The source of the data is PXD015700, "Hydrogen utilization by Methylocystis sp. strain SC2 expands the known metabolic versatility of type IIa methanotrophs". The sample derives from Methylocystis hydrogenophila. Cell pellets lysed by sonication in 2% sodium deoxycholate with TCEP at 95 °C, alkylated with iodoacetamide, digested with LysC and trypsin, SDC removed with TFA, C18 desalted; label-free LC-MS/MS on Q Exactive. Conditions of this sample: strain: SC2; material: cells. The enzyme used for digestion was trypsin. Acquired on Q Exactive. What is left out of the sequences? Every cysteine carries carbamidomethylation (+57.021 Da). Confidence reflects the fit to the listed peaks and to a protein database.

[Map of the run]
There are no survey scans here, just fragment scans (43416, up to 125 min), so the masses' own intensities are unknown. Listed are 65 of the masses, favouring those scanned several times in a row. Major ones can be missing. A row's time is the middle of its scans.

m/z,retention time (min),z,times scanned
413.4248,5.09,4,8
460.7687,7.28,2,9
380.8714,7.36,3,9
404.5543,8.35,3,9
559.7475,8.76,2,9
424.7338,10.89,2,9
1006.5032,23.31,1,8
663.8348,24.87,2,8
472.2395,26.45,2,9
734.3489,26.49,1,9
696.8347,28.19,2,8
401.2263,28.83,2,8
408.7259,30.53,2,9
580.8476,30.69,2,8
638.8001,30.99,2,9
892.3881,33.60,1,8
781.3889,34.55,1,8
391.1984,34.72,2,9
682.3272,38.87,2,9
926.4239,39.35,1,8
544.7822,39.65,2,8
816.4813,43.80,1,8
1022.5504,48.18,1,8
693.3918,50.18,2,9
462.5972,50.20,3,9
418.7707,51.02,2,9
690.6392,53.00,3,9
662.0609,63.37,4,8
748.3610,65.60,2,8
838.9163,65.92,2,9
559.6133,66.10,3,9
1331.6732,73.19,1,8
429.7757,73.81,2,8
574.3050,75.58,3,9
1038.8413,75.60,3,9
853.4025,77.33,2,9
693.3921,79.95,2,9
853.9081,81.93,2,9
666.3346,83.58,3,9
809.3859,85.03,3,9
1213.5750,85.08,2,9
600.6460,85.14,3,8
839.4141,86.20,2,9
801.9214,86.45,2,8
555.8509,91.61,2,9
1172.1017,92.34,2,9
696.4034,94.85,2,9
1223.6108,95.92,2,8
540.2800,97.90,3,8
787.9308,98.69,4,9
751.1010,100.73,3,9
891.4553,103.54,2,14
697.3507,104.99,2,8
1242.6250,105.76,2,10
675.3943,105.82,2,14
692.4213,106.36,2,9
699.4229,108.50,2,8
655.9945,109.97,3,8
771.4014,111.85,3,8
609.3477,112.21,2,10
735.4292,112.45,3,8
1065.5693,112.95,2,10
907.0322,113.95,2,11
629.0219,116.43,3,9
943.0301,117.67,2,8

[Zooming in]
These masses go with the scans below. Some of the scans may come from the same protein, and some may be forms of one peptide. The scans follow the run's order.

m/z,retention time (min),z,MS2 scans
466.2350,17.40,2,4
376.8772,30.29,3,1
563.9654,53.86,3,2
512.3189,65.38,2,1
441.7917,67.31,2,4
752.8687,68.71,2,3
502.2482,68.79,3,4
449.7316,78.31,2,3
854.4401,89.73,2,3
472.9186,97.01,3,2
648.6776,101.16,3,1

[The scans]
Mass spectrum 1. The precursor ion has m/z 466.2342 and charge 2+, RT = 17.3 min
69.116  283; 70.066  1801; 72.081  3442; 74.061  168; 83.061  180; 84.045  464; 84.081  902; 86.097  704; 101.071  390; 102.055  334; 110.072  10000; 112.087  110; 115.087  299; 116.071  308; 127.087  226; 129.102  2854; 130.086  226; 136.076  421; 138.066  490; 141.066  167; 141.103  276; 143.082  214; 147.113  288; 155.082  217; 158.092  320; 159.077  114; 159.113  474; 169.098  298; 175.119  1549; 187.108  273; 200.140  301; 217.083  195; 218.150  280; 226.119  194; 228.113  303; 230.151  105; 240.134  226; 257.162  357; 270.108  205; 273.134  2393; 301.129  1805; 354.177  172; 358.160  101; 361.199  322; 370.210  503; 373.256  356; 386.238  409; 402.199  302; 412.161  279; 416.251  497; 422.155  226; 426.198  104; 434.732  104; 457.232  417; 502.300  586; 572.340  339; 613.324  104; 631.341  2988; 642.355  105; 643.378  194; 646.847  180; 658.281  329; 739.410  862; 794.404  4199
What each peak is: y1 +R = 175.119, y3 +VV = 373.256, y4 +E = 502.300, y5 +E = 631.341, y6 +Y = 794.404, b2 +HY = 301.129, b5 +EEV = 658.281, y1-NH3 = 158.092, y2-NH3 = 257.162, y5-H2O = 613.324, b3-H2O = 412.161, a2 = 273.134, p-H2O++ = 457.232, internal EEV = 358.160, internal YEE = 422.155, imm V = 72.081, imm E-H2O = 84.045, imm E = 102.055, imm H = 110.072, imm R-NH3 = 112.087, imm Y = 136.076
Possible identities:
  HYEEVVR [99%]
Source protein: Large ribosomal subunit protein uL5 (rplE, A0ABX6EKJ4, Methylocystis rosea)

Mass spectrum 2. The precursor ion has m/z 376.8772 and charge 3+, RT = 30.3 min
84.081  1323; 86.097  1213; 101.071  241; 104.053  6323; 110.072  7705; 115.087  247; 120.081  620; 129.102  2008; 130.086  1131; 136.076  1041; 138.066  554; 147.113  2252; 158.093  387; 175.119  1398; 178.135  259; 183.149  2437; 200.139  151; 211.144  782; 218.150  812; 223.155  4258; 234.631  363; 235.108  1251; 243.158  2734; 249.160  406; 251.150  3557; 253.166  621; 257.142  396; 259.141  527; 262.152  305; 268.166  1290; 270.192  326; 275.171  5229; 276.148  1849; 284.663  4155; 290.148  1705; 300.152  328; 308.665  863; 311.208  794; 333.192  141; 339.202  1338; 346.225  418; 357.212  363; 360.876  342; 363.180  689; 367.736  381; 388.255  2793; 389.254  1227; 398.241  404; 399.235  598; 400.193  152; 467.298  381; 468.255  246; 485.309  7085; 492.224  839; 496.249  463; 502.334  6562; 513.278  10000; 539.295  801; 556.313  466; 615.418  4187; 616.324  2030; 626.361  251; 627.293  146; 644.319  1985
What each peak is: y1 +K = 147.113, y2 +A = 218.150, y3 +G = 275.171, y4 +I = 388.255, y5 +P = 485.309, y5++ = 243.158, b2 +LR = 270.192, b3 +E = 399.235, b4 +N = 513.278, b4++ = 257.142, b5 +M = 644.319, y1-H2O = 129.102, y1-NH3 = 130.086, y2-H2O = 200.139, b2-NH3 = 253.166, b4-NH3 = 496.249, b5-NH3 = 627.293, a5 = 616.324, internal PI-CO = 183.149, internal PI = 211.144, internal PIG = 268.166, internal PIGA = 339.202, internal REN = 400.193, imm K-NH3 = 84.081, imm L/I = 86.097, imm M = 104.053
Possible identities:
  LRENMPIGAK [99%]
Source protein: Large ribosomal subunit protein uL5 (rplE, A0ABX6EKJ4, Methylocystis rosea)

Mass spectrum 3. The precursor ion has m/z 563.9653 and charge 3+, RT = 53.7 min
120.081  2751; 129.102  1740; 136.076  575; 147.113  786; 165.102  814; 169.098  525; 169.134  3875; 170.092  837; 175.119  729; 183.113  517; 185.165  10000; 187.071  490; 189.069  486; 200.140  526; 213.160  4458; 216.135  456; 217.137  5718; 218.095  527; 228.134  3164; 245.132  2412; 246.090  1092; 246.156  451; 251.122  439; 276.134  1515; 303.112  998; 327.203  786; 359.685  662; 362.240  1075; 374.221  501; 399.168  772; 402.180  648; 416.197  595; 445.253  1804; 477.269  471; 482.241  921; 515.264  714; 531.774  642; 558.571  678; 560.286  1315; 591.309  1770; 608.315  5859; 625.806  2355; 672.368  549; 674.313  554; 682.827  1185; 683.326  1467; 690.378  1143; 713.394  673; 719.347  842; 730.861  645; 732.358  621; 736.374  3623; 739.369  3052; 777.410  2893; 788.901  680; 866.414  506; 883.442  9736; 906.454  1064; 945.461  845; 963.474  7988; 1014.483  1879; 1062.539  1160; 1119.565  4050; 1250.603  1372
What each peak is: y1 +K = 147.113, y3 +SK = 362.240, y4 +D = 477.269, y5 +N = 591.309, y6 +V = 690.378, y7 +S = 777.410, y8 +E = 906.454, y9 +G = 963.474, y9++ = 482.241, y10 +V = 1062.539, y10++ = 531.774, y11 +G = 1119.565, y11++ = 560.286, y12 +M = 1250.603, y12++ = 625.806, y13++ +N = 682.827, y14++ +L = 739.369, y15++ +V = 788.901, b2 +IV = 213.160, y1-H2O = 129.102, y6-H2O = 672.368, y9-H2O = 945.461, y13-NH3++ = 674.313, y14-NH3++ = 730.861, a2 = 185.165, internal GE = 187.071, internal MG = 189.069, internal LN-CO = 200.140, internal SK = 216.135, internal NM-CO = 218.095, internal LN = 228.134, internal NM = 246.090, internal NMG = 303.112, internal VLN = 327.203, internal NMGV = 402.180, internal LNMG = 416.197, y13++ M+1 = 683.326
Possible identities:
  IVLNMGVGESVNDSKK [99%]
Source protein: Large ribosomal subunit protein uL5 (rplE, A0ABX6EKJ4, Methylocystis rosea)

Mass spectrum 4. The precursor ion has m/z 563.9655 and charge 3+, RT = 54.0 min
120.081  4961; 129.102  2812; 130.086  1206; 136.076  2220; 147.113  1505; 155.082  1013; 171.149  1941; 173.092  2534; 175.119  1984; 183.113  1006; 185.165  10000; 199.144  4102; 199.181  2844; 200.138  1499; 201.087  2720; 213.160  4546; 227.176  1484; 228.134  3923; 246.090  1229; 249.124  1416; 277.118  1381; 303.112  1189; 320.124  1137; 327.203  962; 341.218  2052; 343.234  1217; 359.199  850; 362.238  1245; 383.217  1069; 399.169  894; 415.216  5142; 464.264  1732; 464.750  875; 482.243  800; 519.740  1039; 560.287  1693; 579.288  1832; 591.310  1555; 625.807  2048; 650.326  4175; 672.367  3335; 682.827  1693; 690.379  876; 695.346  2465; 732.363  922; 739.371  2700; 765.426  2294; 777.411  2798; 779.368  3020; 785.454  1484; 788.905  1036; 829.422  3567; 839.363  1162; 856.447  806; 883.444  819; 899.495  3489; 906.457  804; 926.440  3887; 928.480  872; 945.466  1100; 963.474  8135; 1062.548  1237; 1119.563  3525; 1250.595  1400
Same precursor as scan 3 and at about the same time. The peaks in common include scan 3's y10, y11, y11++, y12, y12++, y13++, y14++ and y15++.
What each peak is: y1 +K = 147.113, y3 +SK = 362.238, y5 +ND = 591.310, y6 +V = 690.379, y7 +S = 777.411, y8 +E = 906.457, y9 +G = 963.474, y9++ = 482.243, y10 +V = 1062.548, y11 +G = 1119.563, y11++ = 560.287, y12 +M = 1250.595, y12++ = 625.807, y13++ +N = 682.827, y14++ +L = 739.371, y15++ +V = 788.905, b2 +IV = 213.160, y1-H2O = 129.102, y1-NH3 = 130.086, y6-H2O = 672.367, y9-H2O = 945.466, a2 = 185.165, internal NMG = 303.112, internal VLN = 327.203
Possible identities:
  IVLNMGVGESVNDSKK [99%]
Source protein: Large ribosomal subunit protein uL5 (rplE, A0ABX6EKJ4, Methylocystis rosea)

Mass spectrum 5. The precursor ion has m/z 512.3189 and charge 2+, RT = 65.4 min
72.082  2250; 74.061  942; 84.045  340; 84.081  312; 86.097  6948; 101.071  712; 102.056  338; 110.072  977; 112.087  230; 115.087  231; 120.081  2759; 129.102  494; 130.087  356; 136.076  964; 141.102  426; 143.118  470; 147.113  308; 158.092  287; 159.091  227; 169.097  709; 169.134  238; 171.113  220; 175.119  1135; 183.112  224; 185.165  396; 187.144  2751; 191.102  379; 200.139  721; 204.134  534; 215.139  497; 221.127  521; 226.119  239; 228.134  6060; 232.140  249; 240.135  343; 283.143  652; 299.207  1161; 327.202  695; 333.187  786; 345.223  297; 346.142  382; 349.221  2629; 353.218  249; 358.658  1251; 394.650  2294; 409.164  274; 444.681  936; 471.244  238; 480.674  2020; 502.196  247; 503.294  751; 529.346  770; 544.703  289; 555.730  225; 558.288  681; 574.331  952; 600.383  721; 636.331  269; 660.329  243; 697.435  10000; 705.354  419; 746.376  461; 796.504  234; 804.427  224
What each peak is: y1 +R = 175.119, y3 +VA = 345.223, y5 +AI = 529.346, y6 +A = 600.383, y7 +P = 697.435, y7++ = 349.221, y8 +V = 796.504, b3 +GGL = 228.134, b4 +V = 327.202, y1-NH3 = 158.092, a3 = 200.139, a4 = 299.207, internal PA-CO = 141.102, internal GL-CO = 143.118, internal PA = 169.097, internal GL = 171.113, internal PAA = 240.135, internal PAAI = 353.218, imm V = 72.082, imm L/I = 86.097, imm R-NH3 = 112.087
Possible identities:
  GGLVPAAIVAR [99%]
Source protein: Xanthine-guanine phosphoribosyltransferase (gpt, A0A3G8M0B4, Methylocystis rosea)

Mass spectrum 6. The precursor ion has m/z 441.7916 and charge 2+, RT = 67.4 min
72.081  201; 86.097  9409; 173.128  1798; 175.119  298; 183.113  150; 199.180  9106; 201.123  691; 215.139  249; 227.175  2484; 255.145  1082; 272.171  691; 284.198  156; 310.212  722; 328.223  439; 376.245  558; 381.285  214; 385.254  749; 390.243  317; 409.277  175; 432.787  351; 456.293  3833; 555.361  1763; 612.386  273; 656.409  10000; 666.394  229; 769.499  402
What each peak is: y1 +R = 175.119, y2 +P = 272.171, y3 +L = 385.254, y4 +A = 456.293, y5 +V = 555.361, y6 +T = 656.409, y7 +I = 769.499, b2 +LI = 227.175, b3 +T = 328.223, y2-NH3 = 255.145, y7-H2O++ = 376.245, b3-H2O = 310.212, b4-H2O = 409.277, a2 = 199.180, p-H2O++ = 432.787, internal TV-CO = 173.128, internal TV-H2O = 183.113, internal TV = 201.123, internal IT = 215.139, internal VAL = 284.198, imm V = 72.081, imm L/I = 86.097
Possible identities:
  LITVALPR [99%]
Source protein: Large ribosomal subunit protein uL5 (rplE, A0ABX6EKJ4, Methylocystis rosea)

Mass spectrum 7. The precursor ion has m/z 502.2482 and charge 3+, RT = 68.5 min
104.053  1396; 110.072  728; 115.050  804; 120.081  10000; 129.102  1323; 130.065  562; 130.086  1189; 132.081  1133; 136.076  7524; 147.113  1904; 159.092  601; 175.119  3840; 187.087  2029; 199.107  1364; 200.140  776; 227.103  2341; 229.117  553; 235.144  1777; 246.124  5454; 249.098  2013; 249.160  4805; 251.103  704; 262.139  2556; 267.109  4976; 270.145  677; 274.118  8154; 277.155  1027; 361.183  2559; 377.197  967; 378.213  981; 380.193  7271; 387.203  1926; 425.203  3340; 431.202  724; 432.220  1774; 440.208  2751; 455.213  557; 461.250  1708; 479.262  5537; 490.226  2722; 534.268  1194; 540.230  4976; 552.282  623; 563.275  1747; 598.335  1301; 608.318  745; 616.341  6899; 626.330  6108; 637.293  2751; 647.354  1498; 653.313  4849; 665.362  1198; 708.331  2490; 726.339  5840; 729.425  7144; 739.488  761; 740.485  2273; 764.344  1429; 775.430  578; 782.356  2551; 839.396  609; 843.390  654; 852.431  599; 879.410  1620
What each peak is: y1 +K = 147.113, y2 +D = 262.139, y3 +Y = 425.203, y4 +D = 540.230, y5 +I = 653.313, y6 +E = 782.356, y7 +P = 879.410, y7++ = 440.208, y9++ +VF = 563.275, b2 +EH = 267.109, b3 +I = 380.193, b4 +V = 479.262, b5 +F = 626.330, b7 +PE = 852.431, y1-H2O = 129.102, y1-NH3 = 130.086, y6-H2O = 764.344, y7-H2O++ = 431.202, b2-H2O = 249.098, b4-H2O = 461.250, b5-H2O = 608.318, a5 = 598.335, internal PE-CO = 199.107, internal PE = 227.103, internal ID = 229.117, internal PEID = 455.213, imm H = 110.072, imm F = 120.081, imm Y = 136.076
Possible identities:
  EHIVFPEIDYDK [99%]
Source protein: Large ribosomal subunit protein uL5 (rplE, A0ABX6EKJ4, Methylocystis rosea)

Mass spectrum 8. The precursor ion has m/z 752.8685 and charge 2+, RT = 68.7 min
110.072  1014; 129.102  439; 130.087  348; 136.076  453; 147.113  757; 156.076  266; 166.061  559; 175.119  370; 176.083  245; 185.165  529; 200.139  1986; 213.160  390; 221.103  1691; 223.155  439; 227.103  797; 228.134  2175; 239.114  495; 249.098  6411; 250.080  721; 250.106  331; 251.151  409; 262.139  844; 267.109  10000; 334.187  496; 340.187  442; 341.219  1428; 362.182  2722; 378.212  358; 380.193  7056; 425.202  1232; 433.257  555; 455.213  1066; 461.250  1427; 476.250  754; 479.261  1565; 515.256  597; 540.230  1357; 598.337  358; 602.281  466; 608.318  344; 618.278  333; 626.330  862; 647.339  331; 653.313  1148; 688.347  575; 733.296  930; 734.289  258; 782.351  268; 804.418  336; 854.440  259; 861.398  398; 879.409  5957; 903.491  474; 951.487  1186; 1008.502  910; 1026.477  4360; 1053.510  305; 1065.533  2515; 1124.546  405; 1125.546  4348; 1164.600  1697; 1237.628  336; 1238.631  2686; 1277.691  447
Same neutral mass as scan 7, in a different charge state and at about the same time. Shared peaks include that scan's b5, y1, y2, y3, y4, y5, y6 and y7.
What each peak is: y1 +K = 147.113, y2 +D = 262.139, y3 +Y = 425.202, y4 +D = 540.230, y5 +I = 653.313, y6 +E = 782.351, y7 +P = 879.409, y8 +F = 1026.477, y9 +V = 1125.546, y10 +I = 1238.631, y11++ +H = 688.347, b2 +EH = 267.109, b3 +I = 380.193, b4 +V = 479.261, b5 +F = 626.330, y1-H2O = 129.102, y1-NH3 = 130.087, y7-H2O = 861.398, b2-H2O = 249.098, b3-H2O = 362.182, b4-H2O = 461.250, b5-H2O = 608.318, a2 = 239.114, a5 = 598.337, internal IV-CO = 185.165, internal IV = 213.160, internal HI-CO = 223.155, internal PE = 227.103, internal HI = 251.151, internal PEI = 340.187, internal PEID = 455.213, internal PEIDY = 618.278, imm H = 110.072, imm Y = 136.076
Possible identities:
  EHIVFPEIDYDK [99%]
Source protein: Large ribosomal subunit protein uL5 (rplE, A0ABX6EKJ4, Methylocystis rosea)

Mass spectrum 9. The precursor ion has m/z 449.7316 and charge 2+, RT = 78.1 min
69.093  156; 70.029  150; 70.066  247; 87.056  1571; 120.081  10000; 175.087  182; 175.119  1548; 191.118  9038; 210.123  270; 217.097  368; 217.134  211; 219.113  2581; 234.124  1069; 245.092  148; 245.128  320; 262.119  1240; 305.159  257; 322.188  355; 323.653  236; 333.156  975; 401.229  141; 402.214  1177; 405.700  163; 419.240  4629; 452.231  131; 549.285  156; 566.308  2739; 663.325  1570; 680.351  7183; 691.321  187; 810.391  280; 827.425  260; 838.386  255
What each peak is: y1 +R = 175.119, y2 +F = 322.188, y3 +P = 419.240, y4 +F = 566.308, y5 +N = 680.351, y6 +F = 827.425, b2 +AF = 219.113, b3 +N = 333.156, y3-H2O = 401.229, y3-NH3 = 402.214, y4-NH3 = 549.285, y5-NH3 = 663.325, y6-NH3 = 810.391, y6-NH3++ = 405.700, a2 = 191.118, a3 = 305.159, internal FP-CO = 217.134, internal FN-CO = 234.124, internal FP = 245.128, internal FN = 262.119, imm P = 70.066, imm N = 87.056, imm F = 120.081
Possible identities:
  AFNFPFR [99%]
Source protein: Large ribosomal subunit protein uL5 (rplE, A0ABX6EKJ4, Methylocystis rosea)

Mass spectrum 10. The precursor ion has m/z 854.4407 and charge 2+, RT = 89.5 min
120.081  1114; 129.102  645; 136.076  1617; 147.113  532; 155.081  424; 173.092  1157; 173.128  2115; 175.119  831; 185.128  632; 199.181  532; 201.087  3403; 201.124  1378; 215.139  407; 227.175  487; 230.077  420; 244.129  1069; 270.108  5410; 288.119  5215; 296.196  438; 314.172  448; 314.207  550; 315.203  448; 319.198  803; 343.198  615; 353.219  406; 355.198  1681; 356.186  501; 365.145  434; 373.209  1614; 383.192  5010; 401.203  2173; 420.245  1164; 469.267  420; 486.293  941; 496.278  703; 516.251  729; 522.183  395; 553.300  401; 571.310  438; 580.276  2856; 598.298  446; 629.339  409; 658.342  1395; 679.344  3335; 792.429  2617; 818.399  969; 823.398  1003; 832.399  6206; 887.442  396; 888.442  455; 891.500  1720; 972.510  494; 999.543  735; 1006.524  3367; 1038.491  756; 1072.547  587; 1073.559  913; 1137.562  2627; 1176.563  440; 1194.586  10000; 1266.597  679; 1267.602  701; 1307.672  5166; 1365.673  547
What each peak is: y1 +K = 147.113, y3 +TA = 319.198, y4 +T = 420.245, y5 +C = 580.276, y6 +V = 679.344, y7 +I = 792.429, y8 +V = 891.500, y9 +D = 1006.524, y10 +M = 1137.562, y11 +G = 1194.586, y12 +L = 1307.672, b2 +AE = 201.087, b3 +S = 288.119, b4 +I = 401.203, b6 +LG = 571.310, y1-H2O = 129.102, y2-NH3 = 201.124, b3-H2O = 270.108, b4-H2O = 383.192, b5-H2O = 496.278, b6-H2O = 553.300, a2 = 173.092, a4 = 373.209, internal IL-CO = 199.181, internal IL = 227.175, internal SIL-H2O = 296.196, internal SIL = 314.207
Possible identities:
  AESILGMDVIVCTTAK [90%]
Source protein: Large ribosomal subunit protein uL5 (rplE, A0ABX6EKJ4, Methylocystis rosea)

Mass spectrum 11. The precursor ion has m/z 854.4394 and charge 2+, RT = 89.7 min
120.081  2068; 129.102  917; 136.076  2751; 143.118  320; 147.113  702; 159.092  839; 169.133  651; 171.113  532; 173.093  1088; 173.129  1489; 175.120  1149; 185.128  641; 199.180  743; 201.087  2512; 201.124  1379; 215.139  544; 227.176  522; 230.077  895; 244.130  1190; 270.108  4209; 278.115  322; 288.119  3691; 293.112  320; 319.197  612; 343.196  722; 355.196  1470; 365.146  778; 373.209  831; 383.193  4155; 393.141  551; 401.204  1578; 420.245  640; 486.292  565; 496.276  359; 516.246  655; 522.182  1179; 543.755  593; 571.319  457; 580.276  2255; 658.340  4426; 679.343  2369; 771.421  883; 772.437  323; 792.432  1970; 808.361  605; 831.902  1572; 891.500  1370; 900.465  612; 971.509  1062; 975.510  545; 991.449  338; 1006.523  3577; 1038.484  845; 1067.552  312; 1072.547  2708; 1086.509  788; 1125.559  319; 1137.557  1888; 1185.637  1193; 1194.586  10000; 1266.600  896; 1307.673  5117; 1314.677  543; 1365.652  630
Same precursor as scan 10 and at about the same time. Shared peaks include that scan's y5, y6, y7, y8, y9, y10, y11 and y12.
What each peak is: y1 +K = 147.113, y3 +TA = 319.197, y4 +T = 420.245, y5 +C = 580.276, y6 +V = 679.343, y7 +I = 792.432, y8 +V = 891.500, y9 +D = 1006.523, y10 +M = 1137.557, y11 +G = 1194.586, y12 +L = 1307.673, b2 +AE = 201.087, b3 +S = 288.119, b4 +I = 401.204, y1-H2O = 129.102, y2-NH3 = 201.124, b3-H2O = 270.108, b4-H2O = 383.193, b5-H2O = 496.276, a2 = 173.093, a4 = 373.209, internal LG-CO = 143.118, internal LG = 171.113, internal IL-CO = 199.180, internal IL = 227.176
Possible identities:
  AESILGMDVIVCTTAK [99%]
Source protein: Large ribosomal subunit protein uL5 (rplE, A0ABX6EKJ4, Methylocystis rosea)

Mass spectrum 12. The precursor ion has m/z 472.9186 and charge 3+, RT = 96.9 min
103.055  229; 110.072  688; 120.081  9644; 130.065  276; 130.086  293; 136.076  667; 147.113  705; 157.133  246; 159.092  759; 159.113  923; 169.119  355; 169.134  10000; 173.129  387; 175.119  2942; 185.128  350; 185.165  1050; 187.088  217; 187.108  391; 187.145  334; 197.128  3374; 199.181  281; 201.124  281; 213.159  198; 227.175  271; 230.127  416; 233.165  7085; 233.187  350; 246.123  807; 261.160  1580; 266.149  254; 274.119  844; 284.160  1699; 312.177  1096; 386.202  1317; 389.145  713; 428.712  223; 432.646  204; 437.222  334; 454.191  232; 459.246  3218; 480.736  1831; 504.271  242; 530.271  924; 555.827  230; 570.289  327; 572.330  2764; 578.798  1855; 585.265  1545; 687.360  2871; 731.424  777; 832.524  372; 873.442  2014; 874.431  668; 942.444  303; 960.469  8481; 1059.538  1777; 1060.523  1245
What each peak is: y1 +R = 175.119, y2 +H = 312.177, y3 +F = 459.246, y3++ = 230.127, y4 +I = 572.330, y5 +D = 687.360, y6 +W = 873.442, y6++ = 437.222, y7 +S = 960.469, y7++ = 480.736, y8 +V = 1059.538, y8++ = 530.271, y9++ +P = 578.798, y9+++ = 386.202, b2 +IF = 261.160, y6-NH3++ = 428.712, y9-NH3++ = 570.289, a2 = 233.165, internal VS-CO = 159.113, internal PV-CO = 169.134, internal VS = 187.108, internal PV = 197.128, internal SW-CO = 246.123, internal PVS-H2O = 266.149, internal SW = 274.119, internal PVS = 284.160, internal SWD = 389.145, internal PVSWD = 585.265, imm H = 110.072, imm F = 120.081, imm W = 159.092
Possible identities:
  IFPVSWDIFHR [99%]
Source protein: Xanthine-guanine phosphoribosyltransferase (gpt, A0A3G8M0B4, Methylocystis rosea)

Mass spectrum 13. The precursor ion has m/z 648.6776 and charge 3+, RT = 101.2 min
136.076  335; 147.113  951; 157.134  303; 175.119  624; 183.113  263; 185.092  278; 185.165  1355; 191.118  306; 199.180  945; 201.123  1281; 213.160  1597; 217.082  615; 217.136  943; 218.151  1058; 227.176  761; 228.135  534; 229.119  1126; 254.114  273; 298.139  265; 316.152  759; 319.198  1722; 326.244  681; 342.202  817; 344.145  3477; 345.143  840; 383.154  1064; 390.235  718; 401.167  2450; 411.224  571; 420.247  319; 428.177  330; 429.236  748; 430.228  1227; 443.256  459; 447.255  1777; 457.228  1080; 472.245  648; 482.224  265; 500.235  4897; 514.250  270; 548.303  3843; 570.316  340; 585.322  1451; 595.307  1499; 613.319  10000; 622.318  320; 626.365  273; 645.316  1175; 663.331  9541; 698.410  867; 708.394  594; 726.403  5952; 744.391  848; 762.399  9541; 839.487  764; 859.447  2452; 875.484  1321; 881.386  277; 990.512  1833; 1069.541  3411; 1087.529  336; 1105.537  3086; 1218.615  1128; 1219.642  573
What each peak is: y1 +K = 147.113, y2 +A = 218.151, y3 +T = 319.198, y4 +A = 390.235, y5 +G = 447.255, y6 +T = 548.303, y7 +D = 663.331, y8 +V = 762.399, y9 +L = 875.484, y10 +D = 990.512, y11 +D = 1105.537, y12 +I = 1218.615, b2 +PS = 185.092, b4 +SE = 401.167, b5 +V = 500.235, b6 +L = 613.319, b7 +I = 726.403, b8 +I = 839.487, b10 +DD = 1069.541, y2-NH3 = 201.123, y5-NH3 = 430.228, y7-H2O = 645.316, y8-H2O = 744.391, y9-H2O++ = 429.236, y11-H2O = 1087.529, b3-H2O = 254.114, b4-H2O = 383.154, b5-H2O = 482.224, b6-H2O = 595.307, b7-H2O = 708.394, a6 = 585.322, a7 = 698.410, internal VL-CO = 185.165, internal LI-CO = 199.180, internal VL = 213.160, internal SE = 217.082, internal LI = 227.176, internal EV = 229.119, internal SEV-H2O = 298.139, internal SEV = 316.152, internal VLI = 326.244, internal EVL = 342.202, internal IDD = 344.145, internal DTGA = 345.143, internal IIDD = 457.228
Possible identities:
  PSSEVLIIDDLVDTGATAK [99%]
Source protein: Xanthine-guanine phosphoribosyltransferase (gpt, A0A3G8M0B4, Methylocystis rosea)

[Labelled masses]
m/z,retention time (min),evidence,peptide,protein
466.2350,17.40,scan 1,HYEEVVR,rplE
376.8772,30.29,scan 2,LRENMPIGAK,rplE
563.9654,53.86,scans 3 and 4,IVLNMGVGESVNDSKK,rplE
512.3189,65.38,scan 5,GGLVPAAIVAR,gpt
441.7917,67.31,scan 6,LITVALPR,rplE
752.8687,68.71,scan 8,EHIVFPEIDYDK,rplE
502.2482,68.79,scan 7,EHIVFPEIDYDK,rplE
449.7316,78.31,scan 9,AFNFPFR,rplE
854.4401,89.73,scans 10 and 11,AESILGMDVIVCTTAK,rplE
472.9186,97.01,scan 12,IFPVSWDIFHR,gpt
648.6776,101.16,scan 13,PSSEVLIIDDLVDTGATAK,gpt

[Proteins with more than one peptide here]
- Scans 1, 2, 3, 4, 6, 7, 8, 9, 10 and 11: 7 peptides of Large ribosomal subunit protein uL5 (rplE, A0ABX6EKJ4, Methylocystis rosea). These scans cover residues 68-74, 95-110, 140-149, 164-171, 195-222 and 233-239 of its 240 residues.
- Scans 5, 12 and 13: 3 peptides of Xanthine-guanine phosphoribosyltransferase (gpt, A0A3G8M0B4, Methylocystis rosea). These scans cover residues 7-17, 41-51 and 89-107 of its 173 residues.